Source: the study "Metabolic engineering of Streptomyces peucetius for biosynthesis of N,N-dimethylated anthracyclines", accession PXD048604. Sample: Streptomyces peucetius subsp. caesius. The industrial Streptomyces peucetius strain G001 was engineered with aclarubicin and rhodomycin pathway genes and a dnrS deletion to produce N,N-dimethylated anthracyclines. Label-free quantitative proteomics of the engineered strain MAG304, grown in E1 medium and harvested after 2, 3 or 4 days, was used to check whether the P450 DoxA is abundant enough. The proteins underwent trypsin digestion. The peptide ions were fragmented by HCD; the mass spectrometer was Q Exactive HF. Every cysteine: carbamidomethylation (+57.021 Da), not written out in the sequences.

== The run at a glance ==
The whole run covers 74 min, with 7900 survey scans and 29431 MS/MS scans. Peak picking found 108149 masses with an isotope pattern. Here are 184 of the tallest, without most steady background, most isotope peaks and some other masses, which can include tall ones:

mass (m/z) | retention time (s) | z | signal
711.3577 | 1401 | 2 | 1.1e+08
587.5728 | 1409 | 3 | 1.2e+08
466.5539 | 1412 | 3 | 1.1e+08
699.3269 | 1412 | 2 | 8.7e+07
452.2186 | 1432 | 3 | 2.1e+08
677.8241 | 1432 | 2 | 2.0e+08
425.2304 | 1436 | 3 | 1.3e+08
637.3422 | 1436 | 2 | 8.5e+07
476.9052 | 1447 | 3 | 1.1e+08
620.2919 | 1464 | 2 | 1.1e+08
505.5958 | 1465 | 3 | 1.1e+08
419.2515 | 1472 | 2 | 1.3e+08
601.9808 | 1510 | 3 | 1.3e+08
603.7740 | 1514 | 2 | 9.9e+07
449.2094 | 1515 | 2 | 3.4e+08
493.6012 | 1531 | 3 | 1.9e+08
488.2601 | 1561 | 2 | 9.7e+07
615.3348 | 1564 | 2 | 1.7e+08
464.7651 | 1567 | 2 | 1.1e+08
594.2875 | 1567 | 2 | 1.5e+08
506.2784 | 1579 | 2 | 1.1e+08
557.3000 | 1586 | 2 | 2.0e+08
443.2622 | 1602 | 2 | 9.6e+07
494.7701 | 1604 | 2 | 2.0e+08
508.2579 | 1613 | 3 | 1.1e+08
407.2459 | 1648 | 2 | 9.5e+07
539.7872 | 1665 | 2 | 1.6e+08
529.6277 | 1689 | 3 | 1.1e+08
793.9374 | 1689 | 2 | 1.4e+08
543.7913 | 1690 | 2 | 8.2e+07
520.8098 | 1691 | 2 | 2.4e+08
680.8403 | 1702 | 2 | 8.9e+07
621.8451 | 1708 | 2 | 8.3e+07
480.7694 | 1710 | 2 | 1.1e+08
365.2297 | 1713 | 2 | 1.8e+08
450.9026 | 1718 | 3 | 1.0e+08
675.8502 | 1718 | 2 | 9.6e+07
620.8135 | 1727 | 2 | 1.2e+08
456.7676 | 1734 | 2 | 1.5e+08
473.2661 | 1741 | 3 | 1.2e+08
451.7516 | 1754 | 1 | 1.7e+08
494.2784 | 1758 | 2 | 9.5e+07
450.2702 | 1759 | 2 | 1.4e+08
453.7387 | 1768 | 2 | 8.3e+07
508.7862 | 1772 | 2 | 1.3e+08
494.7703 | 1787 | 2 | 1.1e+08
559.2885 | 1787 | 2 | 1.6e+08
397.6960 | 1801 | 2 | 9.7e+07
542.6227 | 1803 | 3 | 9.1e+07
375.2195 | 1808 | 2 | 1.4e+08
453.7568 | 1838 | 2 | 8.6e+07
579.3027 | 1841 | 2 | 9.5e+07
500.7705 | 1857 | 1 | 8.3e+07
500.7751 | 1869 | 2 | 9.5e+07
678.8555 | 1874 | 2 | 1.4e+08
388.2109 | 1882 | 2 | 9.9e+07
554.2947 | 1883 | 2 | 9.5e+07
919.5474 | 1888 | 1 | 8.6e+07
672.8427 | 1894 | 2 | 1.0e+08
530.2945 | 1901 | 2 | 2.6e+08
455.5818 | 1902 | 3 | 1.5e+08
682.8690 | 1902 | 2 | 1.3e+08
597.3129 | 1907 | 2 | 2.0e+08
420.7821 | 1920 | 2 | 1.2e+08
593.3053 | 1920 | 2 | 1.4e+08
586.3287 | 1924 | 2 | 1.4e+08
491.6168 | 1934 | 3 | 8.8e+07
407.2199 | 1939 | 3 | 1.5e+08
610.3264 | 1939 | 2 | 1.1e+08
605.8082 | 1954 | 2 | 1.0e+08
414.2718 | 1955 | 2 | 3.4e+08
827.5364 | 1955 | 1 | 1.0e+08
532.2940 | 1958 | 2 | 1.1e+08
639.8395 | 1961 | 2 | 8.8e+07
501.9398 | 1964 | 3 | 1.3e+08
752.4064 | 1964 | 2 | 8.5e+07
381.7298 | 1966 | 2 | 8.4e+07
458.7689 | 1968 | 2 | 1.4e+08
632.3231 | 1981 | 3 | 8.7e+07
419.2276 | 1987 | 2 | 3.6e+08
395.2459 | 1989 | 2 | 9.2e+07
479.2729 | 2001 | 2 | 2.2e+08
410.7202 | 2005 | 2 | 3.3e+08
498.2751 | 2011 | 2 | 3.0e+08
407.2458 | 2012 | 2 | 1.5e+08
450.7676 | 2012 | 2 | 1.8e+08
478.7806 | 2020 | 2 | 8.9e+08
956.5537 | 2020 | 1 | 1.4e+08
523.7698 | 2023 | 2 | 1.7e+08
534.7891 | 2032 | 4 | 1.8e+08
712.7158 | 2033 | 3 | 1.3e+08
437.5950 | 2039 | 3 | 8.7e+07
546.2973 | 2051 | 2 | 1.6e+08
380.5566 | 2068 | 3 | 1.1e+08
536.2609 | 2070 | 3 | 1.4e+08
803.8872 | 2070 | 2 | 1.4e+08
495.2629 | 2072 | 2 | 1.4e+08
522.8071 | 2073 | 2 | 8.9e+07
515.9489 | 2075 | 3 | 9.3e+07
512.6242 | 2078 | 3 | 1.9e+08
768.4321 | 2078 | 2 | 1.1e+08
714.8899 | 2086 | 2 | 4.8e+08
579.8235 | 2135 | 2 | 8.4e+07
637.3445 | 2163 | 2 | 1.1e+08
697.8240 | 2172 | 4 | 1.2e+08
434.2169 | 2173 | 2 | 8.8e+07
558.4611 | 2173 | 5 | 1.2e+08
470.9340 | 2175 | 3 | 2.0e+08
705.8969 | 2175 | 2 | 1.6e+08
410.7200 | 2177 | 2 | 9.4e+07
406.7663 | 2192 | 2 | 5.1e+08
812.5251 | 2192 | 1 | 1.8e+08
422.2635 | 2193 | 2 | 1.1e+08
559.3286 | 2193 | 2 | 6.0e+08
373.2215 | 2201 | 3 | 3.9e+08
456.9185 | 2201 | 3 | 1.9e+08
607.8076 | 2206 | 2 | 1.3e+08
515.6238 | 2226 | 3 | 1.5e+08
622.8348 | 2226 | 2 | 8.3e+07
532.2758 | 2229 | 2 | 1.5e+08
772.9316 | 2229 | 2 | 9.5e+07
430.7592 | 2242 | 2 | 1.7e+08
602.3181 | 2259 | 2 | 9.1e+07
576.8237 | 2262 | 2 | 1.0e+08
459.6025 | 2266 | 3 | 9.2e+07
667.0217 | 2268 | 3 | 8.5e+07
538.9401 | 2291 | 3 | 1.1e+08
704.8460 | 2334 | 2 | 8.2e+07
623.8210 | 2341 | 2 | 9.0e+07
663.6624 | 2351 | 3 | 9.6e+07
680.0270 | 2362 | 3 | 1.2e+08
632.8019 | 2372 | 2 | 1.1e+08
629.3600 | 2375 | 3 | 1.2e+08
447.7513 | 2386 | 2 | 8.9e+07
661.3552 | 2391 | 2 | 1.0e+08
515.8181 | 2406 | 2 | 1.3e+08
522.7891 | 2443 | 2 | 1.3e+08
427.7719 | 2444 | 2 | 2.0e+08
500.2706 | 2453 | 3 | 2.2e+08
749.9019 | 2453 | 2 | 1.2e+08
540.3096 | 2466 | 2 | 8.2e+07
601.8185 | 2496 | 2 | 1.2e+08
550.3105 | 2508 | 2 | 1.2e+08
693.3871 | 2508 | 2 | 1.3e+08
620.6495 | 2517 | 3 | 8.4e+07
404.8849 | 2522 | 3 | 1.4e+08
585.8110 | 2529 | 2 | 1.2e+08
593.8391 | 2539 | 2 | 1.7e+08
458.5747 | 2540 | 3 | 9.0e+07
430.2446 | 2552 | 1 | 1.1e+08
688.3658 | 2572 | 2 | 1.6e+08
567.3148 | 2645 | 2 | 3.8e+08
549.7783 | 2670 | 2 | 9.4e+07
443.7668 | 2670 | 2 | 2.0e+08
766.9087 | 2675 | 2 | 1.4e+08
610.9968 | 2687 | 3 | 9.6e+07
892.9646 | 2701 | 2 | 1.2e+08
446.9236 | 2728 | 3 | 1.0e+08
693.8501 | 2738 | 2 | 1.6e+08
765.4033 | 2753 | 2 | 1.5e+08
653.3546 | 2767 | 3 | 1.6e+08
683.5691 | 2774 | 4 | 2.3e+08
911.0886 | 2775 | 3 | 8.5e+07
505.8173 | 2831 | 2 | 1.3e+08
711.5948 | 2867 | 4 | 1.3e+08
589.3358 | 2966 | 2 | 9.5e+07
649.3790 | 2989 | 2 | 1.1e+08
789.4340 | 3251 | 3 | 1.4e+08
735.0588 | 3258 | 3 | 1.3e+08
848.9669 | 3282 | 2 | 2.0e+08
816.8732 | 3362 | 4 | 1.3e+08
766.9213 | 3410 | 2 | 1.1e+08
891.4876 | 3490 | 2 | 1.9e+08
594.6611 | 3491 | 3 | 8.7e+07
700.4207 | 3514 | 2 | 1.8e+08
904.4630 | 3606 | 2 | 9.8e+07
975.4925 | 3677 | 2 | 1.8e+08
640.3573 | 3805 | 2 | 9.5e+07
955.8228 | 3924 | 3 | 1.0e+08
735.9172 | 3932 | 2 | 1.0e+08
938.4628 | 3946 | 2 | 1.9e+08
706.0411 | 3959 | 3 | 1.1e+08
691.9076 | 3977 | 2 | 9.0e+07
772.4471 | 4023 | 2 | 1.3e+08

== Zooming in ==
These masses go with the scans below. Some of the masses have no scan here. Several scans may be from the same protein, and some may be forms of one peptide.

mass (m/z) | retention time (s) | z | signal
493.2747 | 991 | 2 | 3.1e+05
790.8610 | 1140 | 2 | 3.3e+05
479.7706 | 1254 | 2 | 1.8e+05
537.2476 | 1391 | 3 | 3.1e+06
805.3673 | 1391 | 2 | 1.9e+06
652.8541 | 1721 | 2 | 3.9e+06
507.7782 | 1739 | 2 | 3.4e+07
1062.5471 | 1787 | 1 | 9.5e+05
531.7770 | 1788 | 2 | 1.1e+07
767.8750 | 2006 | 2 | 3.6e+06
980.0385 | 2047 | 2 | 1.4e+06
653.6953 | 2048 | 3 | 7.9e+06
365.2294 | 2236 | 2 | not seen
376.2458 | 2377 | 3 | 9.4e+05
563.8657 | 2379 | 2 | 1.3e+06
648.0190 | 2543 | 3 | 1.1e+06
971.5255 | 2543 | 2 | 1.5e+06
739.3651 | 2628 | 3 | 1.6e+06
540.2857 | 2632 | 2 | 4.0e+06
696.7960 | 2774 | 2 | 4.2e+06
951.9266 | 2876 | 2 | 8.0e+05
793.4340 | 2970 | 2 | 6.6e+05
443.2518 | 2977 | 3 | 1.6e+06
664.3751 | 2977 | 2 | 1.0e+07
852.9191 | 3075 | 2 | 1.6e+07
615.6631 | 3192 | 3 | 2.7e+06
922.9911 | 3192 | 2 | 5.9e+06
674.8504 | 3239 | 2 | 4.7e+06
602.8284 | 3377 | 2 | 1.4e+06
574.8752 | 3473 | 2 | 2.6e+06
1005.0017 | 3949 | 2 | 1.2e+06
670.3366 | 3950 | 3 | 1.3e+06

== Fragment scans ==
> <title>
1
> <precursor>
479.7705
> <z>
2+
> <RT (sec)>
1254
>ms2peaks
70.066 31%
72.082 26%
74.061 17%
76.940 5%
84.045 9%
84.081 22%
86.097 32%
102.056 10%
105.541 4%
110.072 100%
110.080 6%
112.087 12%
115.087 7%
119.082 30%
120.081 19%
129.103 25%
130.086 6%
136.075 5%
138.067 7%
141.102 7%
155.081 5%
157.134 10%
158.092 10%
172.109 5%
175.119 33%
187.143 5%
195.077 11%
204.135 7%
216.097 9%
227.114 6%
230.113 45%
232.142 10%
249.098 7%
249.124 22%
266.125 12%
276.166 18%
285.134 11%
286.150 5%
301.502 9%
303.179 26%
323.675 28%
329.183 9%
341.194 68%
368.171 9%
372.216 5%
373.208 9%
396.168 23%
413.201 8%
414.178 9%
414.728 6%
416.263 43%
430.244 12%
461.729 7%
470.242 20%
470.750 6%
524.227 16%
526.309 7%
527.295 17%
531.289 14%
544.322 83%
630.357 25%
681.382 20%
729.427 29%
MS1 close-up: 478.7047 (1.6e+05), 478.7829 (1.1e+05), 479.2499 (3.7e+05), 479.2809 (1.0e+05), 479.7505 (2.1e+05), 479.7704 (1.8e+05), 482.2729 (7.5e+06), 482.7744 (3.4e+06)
Marked peaks:
imm. P	70.066
imm. V	72.082
a1	74.061
imm. Q-NH3	84.045
imm. R-NH3	112.087
y1-NH3	158.092
y1	175.119
b2	230.113
y2	276.166
b3	329.183
y4	430.244
y5	531.289
y6	630.357
y7	729.427
Candidate sequences:
1) TQVVTPGTR (0.99)
From: Deoxyguanosinetriphosphate triphosphohydrolase-like protein (OGH68_11215, A0ABY6I4U7)
Probably co-isolated: EFHQIAGR (2+), giving y2 232.142, y3 303.179, b3 414.178, y4 416.263, y5 544.322, y6 681.382

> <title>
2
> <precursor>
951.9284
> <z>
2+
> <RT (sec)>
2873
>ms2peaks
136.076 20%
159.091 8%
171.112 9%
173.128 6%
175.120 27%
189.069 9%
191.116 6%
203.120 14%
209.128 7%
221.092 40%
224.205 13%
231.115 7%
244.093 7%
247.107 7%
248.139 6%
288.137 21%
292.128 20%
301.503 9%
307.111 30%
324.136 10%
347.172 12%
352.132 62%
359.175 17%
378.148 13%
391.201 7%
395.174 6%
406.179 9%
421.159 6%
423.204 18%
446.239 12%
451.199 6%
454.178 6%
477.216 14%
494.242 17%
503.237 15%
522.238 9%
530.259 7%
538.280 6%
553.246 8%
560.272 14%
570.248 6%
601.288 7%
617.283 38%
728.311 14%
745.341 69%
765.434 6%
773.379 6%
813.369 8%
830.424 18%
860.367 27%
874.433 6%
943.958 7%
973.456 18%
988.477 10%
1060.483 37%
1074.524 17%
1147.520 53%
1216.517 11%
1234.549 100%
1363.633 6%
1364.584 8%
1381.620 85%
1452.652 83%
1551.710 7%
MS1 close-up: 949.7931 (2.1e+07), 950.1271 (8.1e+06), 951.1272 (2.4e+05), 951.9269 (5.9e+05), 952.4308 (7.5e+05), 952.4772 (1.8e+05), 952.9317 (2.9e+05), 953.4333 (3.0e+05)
Marked peaks:
imm. Y	136.076
internal VA	171.112
y1	175.120
internal GM	189.069
internal MV-CO	203.120
b2	221.092
internal MV	231.115
internal DQ	244.093
internal GMV	288.137
a3	324.136
b3	352.132
internal GMVA	359.175
a4	423.204
b4	451.199
a5	494.242
y4	503.237
b5	522.238
y6	617.283
y7-NH3	728.311
y7	745.341
y8	860.367
y9	973.456
y10	1060.483
y11	1147.520
y12	1234.549
y13-NH3	1364.584
y13	1381.620
y14	1452.652
y15	1551.710
Candidate sequences:
1) YGMVAFSSSLDQGGPCAR (0.99)
From: Glutamyl-tRNA(Gln) amidotransferase subunit A (gatA, A0ABY6IC52)

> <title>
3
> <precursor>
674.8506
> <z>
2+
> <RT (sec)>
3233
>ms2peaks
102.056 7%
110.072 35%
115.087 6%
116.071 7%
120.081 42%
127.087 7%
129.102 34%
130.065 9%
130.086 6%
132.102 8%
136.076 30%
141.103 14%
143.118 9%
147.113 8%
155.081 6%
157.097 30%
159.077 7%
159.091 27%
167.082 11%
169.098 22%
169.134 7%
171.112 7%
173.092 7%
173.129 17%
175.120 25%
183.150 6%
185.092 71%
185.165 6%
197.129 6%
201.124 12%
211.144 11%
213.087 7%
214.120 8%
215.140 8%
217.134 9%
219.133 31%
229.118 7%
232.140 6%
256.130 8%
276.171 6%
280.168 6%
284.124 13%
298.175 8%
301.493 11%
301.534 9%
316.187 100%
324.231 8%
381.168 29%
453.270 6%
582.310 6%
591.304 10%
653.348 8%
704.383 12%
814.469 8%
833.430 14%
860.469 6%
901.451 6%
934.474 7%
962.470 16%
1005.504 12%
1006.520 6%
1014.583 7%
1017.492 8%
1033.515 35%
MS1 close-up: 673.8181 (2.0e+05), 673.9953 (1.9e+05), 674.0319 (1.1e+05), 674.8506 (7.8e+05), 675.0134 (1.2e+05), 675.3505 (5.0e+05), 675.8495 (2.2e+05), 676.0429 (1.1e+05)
Marked peaks:
imm. E	102.056
imm. H	110.072
y1	132.102
imm. W	159.091
y2-H2O	201.124
y2	219.133
internal APS	256.130
y3-H2O	298.175
y3	316.187
internal PLL	324.231
b3	381.168
internal PLLE	453.270
internal PLLEE	582.310
b5	591.304
internal PLLEEA	653.348
b6	704.383
b7	833.430
a8	934.474
b8	962.470
b9	1033.515
Candidate sequences:
1) WGHPLLEEAPSL (0.50)
2) WGHPLIEEAPSL (0.50)
Leucine and isoleucine cannot be told apart here.
From: Glutamyl-tRNA(Gln) amidotransferase subunit A (gatA, A0ABY6IC52)

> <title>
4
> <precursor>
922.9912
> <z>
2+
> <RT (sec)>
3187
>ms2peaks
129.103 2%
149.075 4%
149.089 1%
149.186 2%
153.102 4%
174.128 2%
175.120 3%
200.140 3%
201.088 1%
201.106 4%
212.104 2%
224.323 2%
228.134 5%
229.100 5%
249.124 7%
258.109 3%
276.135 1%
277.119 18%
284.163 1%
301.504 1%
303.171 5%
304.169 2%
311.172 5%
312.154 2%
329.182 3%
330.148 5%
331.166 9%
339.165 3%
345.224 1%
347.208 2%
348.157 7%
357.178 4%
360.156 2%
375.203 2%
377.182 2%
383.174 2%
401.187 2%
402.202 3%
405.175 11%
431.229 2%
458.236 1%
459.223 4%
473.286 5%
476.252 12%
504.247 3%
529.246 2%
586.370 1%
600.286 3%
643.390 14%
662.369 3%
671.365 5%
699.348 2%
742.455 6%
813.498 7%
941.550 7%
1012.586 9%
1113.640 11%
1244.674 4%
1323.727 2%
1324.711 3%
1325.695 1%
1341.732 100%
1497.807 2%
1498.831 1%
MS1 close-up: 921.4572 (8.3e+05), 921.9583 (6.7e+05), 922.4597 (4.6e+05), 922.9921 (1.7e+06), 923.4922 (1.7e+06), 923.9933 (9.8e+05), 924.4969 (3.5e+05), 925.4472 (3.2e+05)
Marked peaks:
y1	175.120
internal EA	201.088
internal PM-CO	201.106
internal AGV	228.134
internal PM	229.100
a2	249.124
internal EAG	258.109
b2	277.119
b3-H2O	330.148
y3	345.224
b3	348.157
internal EAGV	357.178
a4	377.182
internal PMTA	401.187
b4	405.175
y5	473.286
a5	476.252
b5	504.247
internal PMTAQ	529.246
y6	586.370
internal PMTAQA	600.286
y7	643.390
y14-H2O++	662.369
y14++	671.365
y8	742.455
y9	813.498
y10	941.550
y11	1012.586
y12	1113.640
y13	1244.674
y14-H2O	1323.727
y14-NH3	1324.711
y14	1341.732
y16	1497.807
Candidate sequences:
1) FEAGVPMTAQAVGLGAAVR (0.99)

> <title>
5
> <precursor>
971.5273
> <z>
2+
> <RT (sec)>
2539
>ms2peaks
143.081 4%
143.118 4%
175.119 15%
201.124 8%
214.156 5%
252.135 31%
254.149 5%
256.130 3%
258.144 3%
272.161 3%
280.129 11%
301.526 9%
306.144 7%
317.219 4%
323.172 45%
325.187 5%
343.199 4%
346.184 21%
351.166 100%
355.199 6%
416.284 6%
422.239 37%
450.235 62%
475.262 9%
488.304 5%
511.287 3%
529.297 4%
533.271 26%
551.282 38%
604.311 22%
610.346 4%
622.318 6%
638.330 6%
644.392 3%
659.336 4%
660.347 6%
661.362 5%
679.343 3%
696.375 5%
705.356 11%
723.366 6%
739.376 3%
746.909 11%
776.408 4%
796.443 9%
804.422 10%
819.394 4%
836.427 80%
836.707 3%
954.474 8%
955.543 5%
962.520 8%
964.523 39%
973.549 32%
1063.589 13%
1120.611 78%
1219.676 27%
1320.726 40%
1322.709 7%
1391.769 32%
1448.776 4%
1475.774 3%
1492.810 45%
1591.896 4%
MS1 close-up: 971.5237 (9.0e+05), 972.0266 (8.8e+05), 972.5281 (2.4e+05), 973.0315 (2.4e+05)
Marked peaks:
internal AA	143.081
y1	175.119
internal VT	201.124
a3	252.135
internal AVT-H2O	254.149
internal TVG	258.144
internal AVT	272.161
b3	280.129
a4	323.172
internal AAVT	343.199
b4	351.166
a5	422.239
b5	450.235
y5	475.262
internal PAAVTA	511.287
b6-H2O	533.271
b6	551.282
b7-H2O	604.311
y12++	610.346
b7	622.318
y6	638.330
b8-H2O	705.356
b8	723.366
y7	739.376
y15++	746.909
y16++	796.443
b9-H2O	804.422
y8-NH3	819.394
y8	836.427
prec-H2O++	962.520
y9	964.523
y10	1063.589
y11	1120.611
y12	1219.676
y13	1320.726
y14	1391.769
y15-NH3	1475.774
y15	1492.810
Candidate sequences:
1) (-17.03)-QPAAVTATVGVKPTYGGVSR (0.99)
From: Glutamyl-tRNA(Gln) amidotransferase subunit A (gatA, A0ABY6IC52)

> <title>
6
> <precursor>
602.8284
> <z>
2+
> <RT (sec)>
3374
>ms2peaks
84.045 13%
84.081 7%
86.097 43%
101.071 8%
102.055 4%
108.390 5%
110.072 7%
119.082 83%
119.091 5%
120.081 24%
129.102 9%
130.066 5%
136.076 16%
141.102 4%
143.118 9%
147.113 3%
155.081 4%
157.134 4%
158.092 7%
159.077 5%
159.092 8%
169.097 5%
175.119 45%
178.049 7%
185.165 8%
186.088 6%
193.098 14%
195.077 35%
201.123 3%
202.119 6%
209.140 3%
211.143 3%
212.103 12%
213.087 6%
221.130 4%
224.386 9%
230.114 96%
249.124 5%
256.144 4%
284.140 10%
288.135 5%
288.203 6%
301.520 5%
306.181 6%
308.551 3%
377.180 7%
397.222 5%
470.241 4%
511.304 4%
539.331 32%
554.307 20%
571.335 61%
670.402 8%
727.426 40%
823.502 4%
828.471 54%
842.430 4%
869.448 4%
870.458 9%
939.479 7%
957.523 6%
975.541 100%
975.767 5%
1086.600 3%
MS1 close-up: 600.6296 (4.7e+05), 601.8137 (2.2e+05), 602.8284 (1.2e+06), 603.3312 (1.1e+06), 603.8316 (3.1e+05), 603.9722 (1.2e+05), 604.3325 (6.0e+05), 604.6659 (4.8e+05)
Marked peaks:
imm. Q-NH3	84.045
imm. L/I	86.097
imm. Q	101.071
imm. F	120.081
y1-NH3	158.092
internal TG	159.077
imm. W	159.092
y1	175.119
a2	202.119
b2-H2O	212.103
b2-NH3	213.087
internal FT-CO	221.130
b2	230.114
internal FT	249.124
internal PW-CO	256.144
internal PW	284.140
y2	288.203
b3	377.180
internal PWL	397.222
y4-NH3	554.307
y4	571.335
y5	670.402
y6	727.426
y7	828.471
y8-H2O	957.523
y8	975.541
Candidate sequences:
1) TQFTGVPWLR (0.99)
From: Zinc-dependent metalloprotease (OGH68_20405, A0ABY6I997)

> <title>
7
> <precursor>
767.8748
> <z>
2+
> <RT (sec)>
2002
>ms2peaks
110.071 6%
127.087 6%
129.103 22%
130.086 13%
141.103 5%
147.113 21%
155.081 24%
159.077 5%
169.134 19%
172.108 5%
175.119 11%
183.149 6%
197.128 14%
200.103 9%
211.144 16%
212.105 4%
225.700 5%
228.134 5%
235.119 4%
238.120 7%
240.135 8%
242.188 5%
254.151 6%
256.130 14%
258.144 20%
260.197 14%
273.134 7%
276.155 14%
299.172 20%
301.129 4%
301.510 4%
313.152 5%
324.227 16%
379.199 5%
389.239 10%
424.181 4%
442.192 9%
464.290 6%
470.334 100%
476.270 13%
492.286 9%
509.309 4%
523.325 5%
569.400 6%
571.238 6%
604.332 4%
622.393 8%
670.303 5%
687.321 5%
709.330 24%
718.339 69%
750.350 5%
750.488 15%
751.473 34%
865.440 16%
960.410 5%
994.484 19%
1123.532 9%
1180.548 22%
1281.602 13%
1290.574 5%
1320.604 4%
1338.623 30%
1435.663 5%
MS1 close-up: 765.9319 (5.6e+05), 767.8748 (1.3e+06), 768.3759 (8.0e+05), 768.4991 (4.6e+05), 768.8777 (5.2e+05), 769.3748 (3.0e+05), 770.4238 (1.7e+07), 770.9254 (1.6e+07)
Marked peaks:
internal PG-CO	127.087
y1-H2O	129.103
y1-NH3	130.086
y1	147.113
internal PG	155.081
internal GT	159.077
a2	169.134
b2	197.128
internal PGT-H2O	238.120
b3	254.151
internal PGT	256.130
y2-H2O	258.144
y2	276.155
internal PGTG	313.152
y3	389.239
internal PGTGE	442.192
y4	476.270
internal PGTGEE	571.238
y5	604.332
b7	670.303
y13-H2O++	709.330
y13++	718.339
y7	865.440
y8	994.484
y9	1123.532
y10	1180.548
y11	1281.602
y12-H2O	1320.604
y12	1338.623
y13	1435.663
Candidate sequences:
1) VPGTGEEFNQSLEK (0.99)

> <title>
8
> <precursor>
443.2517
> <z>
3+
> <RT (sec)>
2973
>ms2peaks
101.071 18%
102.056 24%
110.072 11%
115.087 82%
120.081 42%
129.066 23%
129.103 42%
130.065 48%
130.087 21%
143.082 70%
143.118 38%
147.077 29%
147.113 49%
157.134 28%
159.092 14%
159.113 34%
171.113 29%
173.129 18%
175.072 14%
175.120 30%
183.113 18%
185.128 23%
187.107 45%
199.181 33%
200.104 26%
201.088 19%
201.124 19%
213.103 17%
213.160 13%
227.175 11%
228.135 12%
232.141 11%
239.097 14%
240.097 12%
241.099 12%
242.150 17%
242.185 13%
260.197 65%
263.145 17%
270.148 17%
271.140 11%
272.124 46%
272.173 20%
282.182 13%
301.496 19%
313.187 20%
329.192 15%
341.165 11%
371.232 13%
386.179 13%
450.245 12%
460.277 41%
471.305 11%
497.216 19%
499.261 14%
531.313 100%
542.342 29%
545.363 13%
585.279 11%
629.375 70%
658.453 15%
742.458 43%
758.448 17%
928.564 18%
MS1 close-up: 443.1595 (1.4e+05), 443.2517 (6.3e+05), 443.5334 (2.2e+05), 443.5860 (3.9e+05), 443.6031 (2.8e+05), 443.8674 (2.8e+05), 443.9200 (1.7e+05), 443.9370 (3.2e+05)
Marked peaks:
imm. Q	101.071
imm. E	102.056
y1-H2O	129.103
y1-NH3	130.087
y1	147.113
a2	157.134
imm. W	159.092
b2	185.128
internal AGA	200.104
internal GAV	228.135
internal AVA	242.150
y2-H2O	242.185
y2	260.197
internal AAE	272.124
b3	313.187
y3-H2O	371.232
y4	460.277
b4	499.261
y5	531.313
y8	758.448
Candidate sequences:
1) IAQWAGAVAAEIK (0.99)

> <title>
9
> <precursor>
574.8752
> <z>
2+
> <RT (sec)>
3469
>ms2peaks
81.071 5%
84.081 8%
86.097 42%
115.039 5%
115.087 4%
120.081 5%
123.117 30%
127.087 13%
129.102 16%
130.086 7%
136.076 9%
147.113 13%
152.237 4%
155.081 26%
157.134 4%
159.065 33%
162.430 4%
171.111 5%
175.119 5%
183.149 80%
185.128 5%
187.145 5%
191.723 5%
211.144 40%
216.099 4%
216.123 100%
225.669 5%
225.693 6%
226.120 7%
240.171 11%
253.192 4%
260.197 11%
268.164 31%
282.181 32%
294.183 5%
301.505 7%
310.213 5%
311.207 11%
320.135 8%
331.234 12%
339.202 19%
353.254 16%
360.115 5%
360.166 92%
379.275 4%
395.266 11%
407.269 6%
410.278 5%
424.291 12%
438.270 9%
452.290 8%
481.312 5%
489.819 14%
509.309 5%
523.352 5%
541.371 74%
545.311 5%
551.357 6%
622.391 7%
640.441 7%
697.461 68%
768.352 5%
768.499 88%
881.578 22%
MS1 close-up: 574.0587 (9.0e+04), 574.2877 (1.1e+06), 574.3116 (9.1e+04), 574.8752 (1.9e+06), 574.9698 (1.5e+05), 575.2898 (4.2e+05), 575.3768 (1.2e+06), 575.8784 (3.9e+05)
Marked peaks:
imm. K-NH3	84.081
imm. L/I	86.097
y1-H2O	129.102
y1-NH3	130.086
y1	147.113
b2	171.111
a3	240.171
y2	260.197
b3	268.164
internal PLA	282.181
internal VPL	310.213
y3	331.234
internal GPLA	339.202
internal PLAL	395.266
a5	424.291
internal PLAGV	438.270
b5	452.290
y10-NH3++	481.312
y10++	489.819
b6	509.309
y5	541.371
y6	640.441
y7	697.461
y8	768.499
y9	881.578
Candidate sequences:
1) LGPLAGVPLALK (0.99)
From: Glutamyl-tRNA(Gln) amidotransferase subunit A (gatA, A0ABY6IC52)

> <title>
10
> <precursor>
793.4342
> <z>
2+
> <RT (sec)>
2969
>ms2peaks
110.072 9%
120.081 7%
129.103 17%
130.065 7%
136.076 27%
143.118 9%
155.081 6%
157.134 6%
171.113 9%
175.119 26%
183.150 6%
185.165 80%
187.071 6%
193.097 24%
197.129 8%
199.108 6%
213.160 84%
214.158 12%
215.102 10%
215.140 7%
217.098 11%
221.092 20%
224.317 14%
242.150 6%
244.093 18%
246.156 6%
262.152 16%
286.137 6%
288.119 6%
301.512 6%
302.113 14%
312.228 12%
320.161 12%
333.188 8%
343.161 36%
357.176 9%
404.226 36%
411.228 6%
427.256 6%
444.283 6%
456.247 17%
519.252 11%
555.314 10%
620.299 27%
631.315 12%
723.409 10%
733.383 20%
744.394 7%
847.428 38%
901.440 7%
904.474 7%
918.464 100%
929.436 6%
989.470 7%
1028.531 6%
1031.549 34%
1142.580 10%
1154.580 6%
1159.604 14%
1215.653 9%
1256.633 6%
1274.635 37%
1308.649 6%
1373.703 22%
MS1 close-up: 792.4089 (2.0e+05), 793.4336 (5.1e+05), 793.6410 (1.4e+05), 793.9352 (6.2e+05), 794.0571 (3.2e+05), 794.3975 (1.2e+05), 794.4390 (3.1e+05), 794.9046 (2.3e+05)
Marked peaks:
y1	175.119
a2	185.165
internal DA	187.071
internal LT-H2O	197.129
b2	213.160
internal VD	215.102
internal LT	215.140
internal QI	242.150
internal DQ	244.093
y2	246.156
internal TDA	288.119
b3	312.228
y3	333.188
internal VDQ	343.161
internal DQI	357.176
y4	404.226
b4	427.256
internal IVDQ	456.247
y5	519.252
b5	555.314
y6	620.299
y7	733.383
y8	847.428
y9-NH3	901.440
y9	918.464
y10	1031.549
y11-NH3	1142.580
y11	1159.604
y12-H2O	1256.633
y12	1274.635
y13	1373.703
Candidate sequences:
1) VIVDQIANLTDASAR (0.99)
From: Deoxyguanosinetriphosphate triphosphohydrolase-like protein (OGH68_11215, A0ABY6I4U7)

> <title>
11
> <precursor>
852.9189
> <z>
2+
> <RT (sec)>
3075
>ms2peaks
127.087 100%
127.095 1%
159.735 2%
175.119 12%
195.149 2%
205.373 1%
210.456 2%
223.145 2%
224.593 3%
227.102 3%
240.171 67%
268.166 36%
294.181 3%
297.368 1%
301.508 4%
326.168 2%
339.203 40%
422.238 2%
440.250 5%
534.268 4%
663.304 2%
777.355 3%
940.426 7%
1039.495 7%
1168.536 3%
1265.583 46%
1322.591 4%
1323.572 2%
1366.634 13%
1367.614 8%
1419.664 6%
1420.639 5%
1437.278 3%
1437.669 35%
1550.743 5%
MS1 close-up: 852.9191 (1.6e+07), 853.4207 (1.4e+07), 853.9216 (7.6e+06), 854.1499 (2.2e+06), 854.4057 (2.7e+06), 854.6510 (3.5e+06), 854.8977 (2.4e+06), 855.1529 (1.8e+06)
Marked peaks: no assignments
Candidate sequences: not identified

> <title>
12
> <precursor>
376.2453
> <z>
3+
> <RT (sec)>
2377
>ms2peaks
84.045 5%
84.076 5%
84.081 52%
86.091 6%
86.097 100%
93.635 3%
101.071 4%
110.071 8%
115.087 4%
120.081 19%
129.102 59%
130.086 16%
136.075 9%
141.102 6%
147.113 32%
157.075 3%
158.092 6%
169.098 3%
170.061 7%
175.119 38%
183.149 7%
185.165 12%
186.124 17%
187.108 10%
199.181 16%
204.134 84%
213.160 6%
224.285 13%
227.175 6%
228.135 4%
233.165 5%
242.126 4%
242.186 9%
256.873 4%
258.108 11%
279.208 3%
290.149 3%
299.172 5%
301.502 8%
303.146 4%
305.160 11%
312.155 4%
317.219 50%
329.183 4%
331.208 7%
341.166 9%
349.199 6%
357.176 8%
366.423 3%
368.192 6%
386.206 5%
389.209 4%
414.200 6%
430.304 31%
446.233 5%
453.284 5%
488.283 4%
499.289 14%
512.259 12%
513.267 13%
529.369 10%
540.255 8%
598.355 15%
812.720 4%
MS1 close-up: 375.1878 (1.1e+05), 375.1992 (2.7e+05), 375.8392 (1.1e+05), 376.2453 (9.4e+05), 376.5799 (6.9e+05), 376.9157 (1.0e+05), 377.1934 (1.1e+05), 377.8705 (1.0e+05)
Marked peaks:
imm. K-NH3	84.081
imm. L/I	86.097
y1-H2O	129.102
y1-NH3	130.086
y1	147.113
internal VI-CO	185.165
y2-H2O	186.124
y2-NH3	187.108
internal IL-CO	199.181
y2	204.134
internal VI	213.160
internal IL	227.175
b2	242.186
internal AAD	258.108
y3	317.219
internal AADV	357.176
internal KAAD	386.206
y4	430.304
b5	499.289
y5	529.369
b6	598.355
Candidate sequences:
1) LKAADVVILGK (0.99)
From: Glutamyl-tRNA(Gln) amidotransferase subunit A (gatA, A0ABY6IC52)

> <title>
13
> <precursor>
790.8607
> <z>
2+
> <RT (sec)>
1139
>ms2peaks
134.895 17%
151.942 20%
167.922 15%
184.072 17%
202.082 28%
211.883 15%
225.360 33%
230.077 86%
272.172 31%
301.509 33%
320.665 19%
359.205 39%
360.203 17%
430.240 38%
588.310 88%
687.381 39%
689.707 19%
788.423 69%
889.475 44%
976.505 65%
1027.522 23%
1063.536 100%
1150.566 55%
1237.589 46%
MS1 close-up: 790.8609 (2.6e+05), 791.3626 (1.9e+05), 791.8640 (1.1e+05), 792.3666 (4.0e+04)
Marked peaks:
a2	202.082
b2	230.077
y2	272.172
y3	359.205
y4	430.240
y6	588.310
y7	687.381
y8	788.423
y9	889.475
y10	976.505
y11	1063.536
y12	1150.566
y13	1237.589
Candidate sequences:
1) NDNSSSSTTVSAASPR (0.99)

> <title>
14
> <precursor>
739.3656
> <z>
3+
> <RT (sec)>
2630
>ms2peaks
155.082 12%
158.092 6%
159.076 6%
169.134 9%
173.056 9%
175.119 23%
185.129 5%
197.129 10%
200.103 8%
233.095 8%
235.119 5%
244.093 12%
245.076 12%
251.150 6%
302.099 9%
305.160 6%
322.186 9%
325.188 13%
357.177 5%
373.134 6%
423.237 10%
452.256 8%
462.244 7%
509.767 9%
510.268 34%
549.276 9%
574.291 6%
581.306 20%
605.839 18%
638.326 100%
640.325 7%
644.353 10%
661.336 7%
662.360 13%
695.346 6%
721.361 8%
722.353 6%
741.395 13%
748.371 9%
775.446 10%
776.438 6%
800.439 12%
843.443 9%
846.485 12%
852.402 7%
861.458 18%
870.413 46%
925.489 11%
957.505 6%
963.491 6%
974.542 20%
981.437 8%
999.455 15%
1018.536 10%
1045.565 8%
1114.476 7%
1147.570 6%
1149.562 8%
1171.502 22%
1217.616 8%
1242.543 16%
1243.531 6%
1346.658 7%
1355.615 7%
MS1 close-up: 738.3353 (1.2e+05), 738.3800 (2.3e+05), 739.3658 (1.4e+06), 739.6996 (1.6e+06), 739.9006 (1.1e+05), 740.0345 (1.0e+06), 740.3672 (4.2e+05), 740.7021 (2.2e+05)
Marked peaks:
y1-NH3	158.092
internal TG	159.076
internal PV-CO	169.134
internal GD	173.056
y1	175.119
internal LA	185.129
internal PV	197.129
b3	200.103
internal MT	233.095
internal AGD	244.093
internal DE	245.076
internal GDE	302.099
y2-NH3	305.160
y2	322.186
internal PVQ	325.188
internal LAGD	357.177
internal AGDE	373.134
y3	423.237
internal PVQH	462.244
y4	510.268
internal PVQHS	549.276
y5	581.306
y6	638.326
b7	661.336
internal PVQHSI	662.360
y7-H2O	721.361
y7-NH3	722.353
b8	748.371
b9-H2O	843.443
y8-H2O	852.402
b9	861.458
y8	870.413
b10-NH3	957.505
b10	974.542
y9-H2O	981.437
y9	999.455
b11	1045.565
y10	1114.476
y11	1171.502
b13	1217.616
y12	1242.543
b14	1346.658
y13	1355.615
Candidate sequences:
1) GAAPVQHSILAGDEMTGASTFR (0.99)

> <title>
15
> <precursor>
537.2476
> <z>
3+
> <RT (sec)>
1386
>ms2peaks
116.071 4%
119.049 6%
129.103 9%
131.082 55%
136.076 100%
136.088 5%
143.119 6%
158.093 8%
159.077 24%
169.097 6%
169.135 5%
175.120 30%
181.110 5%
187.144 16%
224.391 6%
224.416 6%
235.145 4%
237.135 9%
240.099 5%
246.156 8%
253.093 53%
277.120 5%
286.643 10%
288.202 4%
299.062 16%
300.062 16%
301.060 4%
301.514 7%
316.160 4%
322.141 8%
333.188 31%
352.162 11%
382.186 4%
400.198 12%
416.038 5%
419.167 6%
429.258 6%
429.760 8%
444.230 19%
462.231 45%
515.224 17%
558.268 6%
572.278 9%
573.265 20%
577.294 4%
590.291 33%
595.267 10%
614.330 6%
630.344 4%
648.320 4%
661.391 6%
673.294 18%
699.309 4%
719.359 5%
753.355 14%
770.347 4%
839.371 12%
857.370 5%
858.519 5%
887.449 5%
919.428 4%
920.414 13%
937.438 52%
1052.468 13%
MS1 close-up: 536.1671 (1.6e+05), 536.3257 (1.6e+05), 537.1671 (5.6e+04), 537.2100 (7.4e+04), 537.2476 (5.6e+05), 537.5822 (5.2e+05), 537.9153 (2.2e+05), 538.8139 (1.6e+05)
Marked peaks:
a2	131.082
imm. Y	136.076
y1-NH3	158.093
b2	159.077
y1	175.120
internal VH	237.135
y2	246.156
internal HD	253.093
y5-H2O++	286.643
y3-NH3	316.160
b3	322.141
y3	333.188
internal VHD	352.162
internal YVH	400.198
y4	462.231
internal YVHD	515.224
b5	558.268
y5-H2O	572.278
y5-NH3	573.265
y5	590.291
y10++	595.267
b6	673.294
y6	753.355
b7	770.347
b8-H2O	839.371
y8-H2O	919.428
y8-NH3	920.414
y8	937.438
y9	1052.468
Candidate sequences:
1) SAYVHDPSYQESAR (0.99)

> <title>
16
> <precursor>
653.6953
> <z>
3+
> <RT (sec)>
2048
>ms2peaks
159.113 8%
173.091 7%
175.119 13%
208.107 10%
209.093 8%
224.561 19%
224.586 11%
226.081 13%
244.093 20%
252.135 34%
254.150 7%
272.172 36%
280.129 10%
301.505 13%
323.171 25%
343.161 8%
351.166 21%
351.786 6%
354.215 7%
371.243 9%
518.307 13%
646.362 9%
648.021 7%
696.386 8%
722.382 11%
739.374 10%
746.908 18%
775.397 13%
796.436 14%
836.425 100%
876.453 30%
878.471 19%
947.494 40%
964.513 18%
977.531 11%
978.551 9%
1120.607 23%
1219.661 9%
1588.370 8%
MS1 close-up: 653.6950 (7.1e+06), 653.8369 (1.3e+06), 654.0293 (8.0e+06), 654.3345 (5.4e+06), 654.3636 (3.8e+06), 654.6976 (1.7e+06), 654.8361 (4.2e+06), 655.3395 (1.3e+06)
Compared with scan 5, this peptide measures about 17.02 Da heavier. Shared peaks include that scan's y1, y7, y8, y9, y11, y12, y15++ and y16++.
Marked peaks:
internal TA	173.091
y1	175.119
b2-H2O	208.107
b2-NH3	209.093
b3-NH3	280.129
b4-NH3	351.166
prec-NH3+++	648.021
y14++	696.386
b8-H2O	722.382
y7	739.374
y15++	746.908
y16++	796.436
y8	836.425
b10-H2O	878.471
y9-NH3	947.494
y9	964.513
b11-H2O	977.531
y11	1120.607
y12	1219.661
Candidate sequences:
1) QPAAVTATVGVKPTYGGVSR (0.90)
From: Glutamyl-tRNA(Gln) amidotransferase subunit A (gatA, A0ABY6IC52)

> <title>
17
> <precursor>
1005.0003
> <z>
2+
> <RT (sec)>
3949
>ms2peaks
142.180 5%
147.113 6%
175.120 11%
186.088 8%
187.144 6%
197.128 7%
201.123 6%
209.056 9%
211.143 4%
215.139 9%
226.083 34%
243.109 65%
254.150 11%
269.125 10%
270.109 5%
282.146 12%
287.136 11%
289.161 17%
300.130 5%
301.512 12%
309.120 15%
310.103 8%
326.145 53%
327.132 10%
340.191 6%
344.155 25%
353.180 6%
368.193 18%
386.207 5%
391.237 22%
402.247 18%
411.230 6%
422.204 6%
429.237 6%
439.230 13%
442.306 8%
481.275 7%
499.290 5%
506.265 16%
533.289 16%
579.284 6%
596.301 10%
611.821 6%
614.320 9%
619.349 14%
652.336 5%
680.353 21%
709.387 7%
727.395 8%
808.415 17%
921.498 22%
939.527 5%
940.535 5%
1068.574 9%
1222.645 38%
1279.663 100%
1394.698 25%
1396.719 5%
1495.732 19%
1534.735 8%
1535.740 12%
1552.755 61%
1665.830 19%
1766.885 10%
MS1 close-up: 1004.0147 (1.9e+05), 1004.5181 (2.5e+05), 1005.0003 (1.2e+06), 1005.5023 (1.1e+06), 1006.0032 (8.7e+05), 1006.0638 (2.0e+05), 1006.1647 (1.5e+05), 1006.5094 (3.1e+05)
Marked peaks:
y1	175.120
internal TL-CO	187.144
internal TL-H2O	197.128
internal TL	215.139
b2-NH3	226.083
b2	243.109
internal DGP	270.109
y2	289.161
b3-H2O	326.145
b3-NH3	327.132
b3	344.155
y3	402.247
b4-H2O	439.230
y4	533.289
y10++	611.821
y5	680.353
y6	808.415
y7	921.498
y8	1068.574
y10	1222.645
y11	1279.663
y12	1394.698
y13	1495.732
y14-H2O	1534.735
y14-NH3	1535.740
y14	1552.755
y15	1665.830
y16	1766.885
Candidate sequences:
1) NQTLGTDGPGFLQFMLNR (0.99)

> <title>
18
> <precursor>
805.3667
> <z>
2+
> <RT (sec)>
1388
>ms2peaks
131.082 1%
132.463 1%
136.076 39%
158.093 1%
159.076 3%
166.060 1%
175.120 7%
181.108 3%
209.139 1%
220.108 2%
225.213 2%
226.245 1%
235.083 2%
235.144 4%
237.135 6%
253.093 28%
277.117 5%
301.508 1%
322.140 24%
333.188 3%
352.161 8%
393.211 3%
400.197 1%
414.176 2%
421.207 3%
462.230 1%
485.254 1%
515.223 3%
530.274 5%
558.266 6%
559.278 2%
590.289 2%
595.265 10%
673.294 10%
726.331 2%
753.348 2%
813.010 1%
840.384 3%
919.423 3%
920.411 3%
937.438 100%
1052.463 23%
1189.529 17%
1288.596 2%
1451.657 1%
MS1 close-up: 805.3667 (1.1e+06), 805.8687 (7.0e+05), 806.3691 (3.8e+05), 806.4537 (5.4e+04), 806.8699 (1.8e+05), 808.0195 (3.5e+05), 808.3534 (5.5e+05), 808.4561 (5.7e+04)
Same neutral mass as scan 15, in a different charge state and at about the same time. The peaks in common include scan 15's y1, y3, y4, y5, y6, y8, y9 and y10++.
Marked peaks:
a2	131.082
imm. Y	136.076
y1-NH3	158.093
b2	159.076
y1	175.120
internal VH-CO	209.139
internal VH	237.135
internal HD	253.093
b3	322.140
y3	333.188
internal VHD	352.161
a4	393.211
internal YVH	400.197
b4	421.207
y4	462.230
internal YVHD	515.223
a5	530.274
b5	558.266
y5	590.289
y10++	595.265
b6	673.294
y12++	726.331
y6	753.348
y7	840.384
y8-H2O	919.423
y8-NH3	920.411
y8	937.438
y9	1052.463
y10	1189.529
y11	1288.596
y12	1451.657
Candidate sequences:
1) SAYVHDPSYQESAR (0.99)

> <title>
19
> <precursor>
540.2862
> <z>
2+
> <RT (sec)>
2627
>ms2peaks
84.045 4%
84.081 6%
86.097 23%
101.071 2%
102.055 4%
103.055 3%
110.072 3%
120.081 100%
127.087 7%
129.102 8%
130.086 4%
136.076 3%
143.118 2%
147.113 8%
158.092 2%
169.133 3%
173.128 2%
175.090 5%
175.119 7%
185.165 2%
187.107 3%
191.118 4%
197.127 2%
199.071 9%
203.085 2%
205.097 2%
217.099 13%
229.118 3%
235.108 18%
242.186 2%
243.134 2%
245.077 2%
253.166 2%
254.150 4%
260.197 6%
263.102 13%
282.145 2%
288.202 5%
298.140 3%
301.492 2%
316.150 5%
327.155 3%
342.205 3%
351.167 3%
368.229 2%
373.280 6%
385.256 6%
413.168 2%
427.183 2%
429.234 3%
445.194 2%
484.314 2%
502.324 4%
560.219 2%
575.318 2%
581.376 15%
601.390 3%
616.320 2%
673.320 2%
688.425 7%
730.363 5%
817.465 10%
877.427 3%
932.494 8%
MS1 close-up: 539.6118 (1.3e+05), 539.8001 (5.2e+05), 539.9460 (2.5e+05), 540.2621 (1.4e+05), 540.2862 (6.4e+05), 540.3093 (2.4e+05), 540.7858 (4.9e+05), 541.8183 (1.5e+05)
Marked peaks:
imm. E-H2O	84.045
imm. K-NH3	84.081
imm. L/I	86.097
imm. E	102.055
imm. F	120.081
y1-H2O	129.102
y1-NH3	130.086
y1	147.113
internal SV	187.107
internal VE	229.118
a2	235.108
y2-H2O	242.186
internal EL	243.134
internal DE	245.077
y2	260.197
b2	263.102
internal ESV-H2O	298.140
internal ESV	316.150
internal VEL	342.205
y3	373.280
internal SVEL	429.234
internal ESVE	445.194
y4-H2O	484.314
y4	502.324
y5	601.390
y6	688.425
y7	817.465
y8	932.494
Candidate sequences:
1) FDESVELLK (0.99)
From: Glutamyl-tRNA(Gln) amidotransferase subunit A (gatA, A0ABY6IC52)

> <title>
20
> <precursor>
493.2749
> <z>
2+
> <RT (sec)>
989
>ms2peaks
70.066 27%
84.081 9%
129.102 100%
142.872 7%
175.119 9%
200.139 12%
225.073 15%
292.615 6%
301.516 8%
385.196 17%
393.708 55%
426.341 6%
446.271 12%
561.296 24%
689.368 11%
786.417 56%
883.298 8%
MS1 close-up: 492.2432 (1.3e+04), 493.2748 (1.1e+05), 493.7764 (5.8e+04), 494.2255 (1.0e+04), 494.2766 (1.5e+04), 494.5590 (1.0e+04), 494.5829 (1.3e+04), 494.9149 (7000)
Marked peaks:
imm. P	70.066
imm. K-NH3	84.081
y1	175.119
b2	200.139
y7-NH3++	385.196
y7++	393.708
y4	446.271
y5	561.296
y7	786.417
Candidate sequences:
1) AKPQDASIR (0.99)

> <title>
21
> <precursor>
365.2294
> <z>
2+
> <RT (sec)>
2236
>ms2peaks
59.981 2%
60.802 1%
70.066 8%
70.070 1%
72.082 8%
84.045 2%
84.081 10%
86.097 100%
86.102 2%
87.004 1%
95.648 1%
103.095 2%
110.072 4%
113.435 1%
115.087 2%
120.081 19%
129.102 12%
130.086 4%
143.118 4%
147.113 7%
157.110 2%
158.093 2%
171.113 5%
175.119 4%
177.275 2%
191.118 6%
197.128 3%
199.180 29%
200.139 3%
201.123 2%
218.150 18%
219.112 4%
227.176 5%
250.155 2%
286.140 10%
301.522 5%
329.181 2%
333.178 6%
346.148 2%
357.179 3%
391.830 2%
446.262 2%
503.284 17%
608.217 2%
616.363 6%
Marked peaks:
imm. K-NH3	84.081
imm. L/I	86.097
y1-H2O	129.102
y1-NH3	130.086
internal LG-CO	143.118
y1	147.113
internal LG	171.113
a2	199.180
y2-H2O	200.139
y2-NH3	201.123
y2	218.150
b2	227.176
internal GLD	286.140
y3	333.178
internal GLDA	357.179
y4	446.262
y5	503.284
y6	616.363
Candidate sequences:
1) LLGLDAK (0.99)
From: Zinc-dependent metalloprotease (OGH68_20405, A0ABY6I997)

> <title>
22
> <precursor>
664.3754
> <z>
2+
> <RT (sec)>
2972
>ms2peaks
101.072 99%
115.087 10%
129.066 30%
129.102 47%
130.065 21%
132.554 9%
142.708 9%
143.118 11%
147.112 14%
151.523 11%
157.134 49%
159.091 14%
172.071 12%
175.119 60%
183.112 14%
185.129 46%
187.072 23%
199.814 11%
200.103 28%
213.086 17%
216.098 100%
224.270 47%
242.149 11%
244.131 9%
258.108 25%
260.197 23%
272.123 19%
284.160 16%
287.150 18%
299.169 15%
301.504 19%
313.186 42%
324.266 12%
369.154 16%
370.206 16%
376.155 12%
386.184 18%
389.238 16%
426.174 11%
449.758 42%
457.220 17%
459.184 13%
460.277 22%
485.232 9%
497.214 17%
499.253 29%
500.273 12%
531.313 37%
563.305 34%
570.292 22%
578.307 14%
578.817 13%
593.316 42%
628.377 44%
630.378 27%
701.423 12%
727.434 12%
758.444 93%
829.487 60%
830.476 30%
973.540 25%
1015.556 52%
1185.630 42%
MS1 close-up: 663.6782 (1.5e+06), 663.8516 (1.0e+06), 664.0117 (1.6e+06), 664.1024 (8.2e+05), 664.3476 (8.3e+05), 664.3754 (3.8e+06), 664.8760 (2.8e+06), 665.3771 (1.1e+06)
Same neutral mass as scan 8, in a different charge state and at about the same time. Shared peaks include that scan's b2, b3, y1, y2, y4, y5 and y8.
Marked peaks:
imm. Q	101.072
y1-H2O	129.102
y1	147.112
a2	157.134
imm. W	159.091
b2	185.129
internal AGA	200.103
internal AVA	242.149
y2	260.197
internal AAE	272.123
internal AGAV	299.169
b3	313.186
internal AQW	386.184
y3	389.238
internal AQWA	457.220
y4	460.277
y5	531.313
y11-H2O++	563.305
y6	630.378
y7	701.423
y8	758.444
y9	829.487
y10	1015.556
Candidate sequences:
1) IAQWAGAVAAEIK (0.99)

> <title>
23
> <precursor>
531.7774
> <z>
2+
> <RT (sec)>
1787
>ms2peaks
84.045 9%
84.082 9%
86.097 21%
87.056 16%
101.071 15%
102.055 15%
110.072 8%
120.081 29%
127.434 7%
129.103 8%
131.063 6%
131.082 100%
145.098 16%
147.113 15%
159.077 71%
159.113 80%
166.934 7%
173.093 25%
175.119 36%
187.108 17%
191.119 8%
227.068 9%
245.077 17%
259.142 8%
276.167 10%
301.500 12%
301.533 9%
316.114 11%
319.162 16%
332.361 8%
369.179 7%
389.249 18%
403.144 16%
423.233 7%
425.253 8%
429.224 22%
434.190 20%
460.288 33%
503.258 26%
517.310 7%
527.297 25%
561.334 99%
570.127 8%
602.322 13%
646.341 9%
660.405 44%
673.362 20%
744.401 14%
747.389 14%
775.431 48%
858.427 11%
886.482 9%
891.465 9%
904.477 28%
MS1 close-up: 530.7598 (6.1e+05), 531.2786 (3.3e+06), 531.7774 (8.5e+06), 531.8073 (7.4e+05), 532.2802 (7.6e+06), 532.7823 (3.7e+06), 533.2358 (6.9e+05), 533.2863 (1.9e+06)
Marked peaks:
imm. E-H2O	84.045
imm. L/I	86.097
imm. E	102.055
a2	131.082
internal TA-CO	145.098
b2	159.077
internal TA	173.093
y1	175.119
internal ED-H2O	227.068
internal ED	245.077
y2-NH3	259.142
y2	276.167
internal AED	316.114
y3	389.249
b4	403.144
y4	460.288
y5	561.334
y6	660.405
y7	775.431
y8	904.477
Candidate sequences:
1) SAEDVTALTR (0.99)
From: Glutamyl-tRNA(Gln) amidotransferase subunit A (gatA, A0ABY6IC52)

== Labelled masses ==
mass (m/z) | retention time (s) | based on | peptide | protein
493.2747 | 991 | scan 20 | AKPQDASIR | -
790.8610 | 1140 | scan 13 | NDNSSSSTTVSAASPR | -
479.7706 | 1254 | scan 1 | TQVVTPGTR | Deoxyguanosinetriphosphate triphosphohydrolase-like protein (A0ABY6I4U7)
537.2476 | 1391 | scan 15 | SAYVHDPSYQESAR | -
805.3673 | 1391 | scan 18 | SAYVHDPSYQESAR | -
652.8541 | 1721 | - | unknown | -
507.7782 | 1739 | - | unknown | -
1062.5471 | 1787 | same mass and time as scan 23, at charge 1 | SAEDVTALTR | gatA
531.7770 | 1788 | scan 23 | SAEDVTALTR | gatA
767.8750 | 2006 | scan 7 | VPGTGEEFNQSLEK | -
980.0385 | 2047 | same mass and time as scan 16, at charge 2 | QPAAVTATVGVKPTYGGVSR | gatA
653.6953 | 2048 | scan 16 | QPAAVTATVGVKPTYGGVSR | gatA
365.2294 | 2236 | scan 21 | LLGLDAK | Zinc-dependent metalloprotease (A0ABY6I997)
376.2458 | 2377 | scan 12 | LKAADVVILGK | gatA
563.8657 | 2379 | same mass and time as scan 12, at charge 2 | LKAADVVILGK | gatA
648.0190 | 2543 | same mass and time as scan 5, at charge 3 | (-17.03)-QPAAVTATVGVKPTYGGVSR | gatA
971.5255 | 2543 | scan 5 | (-17.03)-QPAAVTATVGVKPTYGGVSR | gatA
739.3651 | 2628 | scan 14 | GAAPVQHSILAGDEMTGASTFR | -
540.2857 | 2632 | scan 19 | FDESVELLK | gatA
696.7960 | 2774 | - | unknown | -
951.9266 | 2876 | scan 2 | YGMVAFSSSLDQGGPCAR | gatA
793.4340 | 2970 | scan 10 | VIVDQIANLTDASAR | Deoxyguanosinetriphosphate triphosphohydrolase-like protein (A0ABY6I4U7)
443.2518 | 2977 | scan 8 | IAQWAGAVAAEIK | -
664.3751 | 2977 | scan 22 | IAQWAGAVAAEIK | -
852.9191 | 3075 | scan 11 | unknown | -
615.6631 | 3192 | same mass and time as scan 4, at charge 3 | FEAGVPMTAQAVGLGAAVR | -
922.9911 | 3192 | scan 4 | FEAGVPMTAQAVGLGAAVR | -
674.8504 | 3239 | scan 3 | WGHPLLEEAPSL (I or L uncertain) | gatA
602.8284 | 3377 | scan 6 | TQFTGVPWLR | Zinc-dependent metalloprotease (A0ABY6I997)
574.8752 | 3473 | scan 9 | LGPLAGVPLALK | gatA
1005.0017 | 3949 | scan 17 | NQTLGTDGPGFLQFMLNR | -
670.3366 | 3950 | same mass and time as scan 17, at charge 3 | NQTLGTDGPGFLQFMLNR | -

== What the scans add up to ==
- Scans 1 and 10: 2 peptides of Deoxyguanosinetriphosphate triphosphohydrolase-like protein (OGH68_11215, A0ABY6I4U7). These scans cover residues 64-72 and 419-433 of its 443 residues.
- Scans 2, 3, 5, 9, 12, 16, 19 and 23: 7 peptides of Glutamyl-tRNA(Gln) amidotransferase subunit A (gatA, A0ABY6IC52). These scans cover residues 70-81, 113-123, 183-220, 283-291, 343-352 and 487-498 of its 498 residues.
- Scans 6 and 21: 2 peptides of Zinc-dependent metalloprotease (OGH68_20405, A0ABY6I997). These scans cover residues 197-206 and 321-327 of its 384 residues.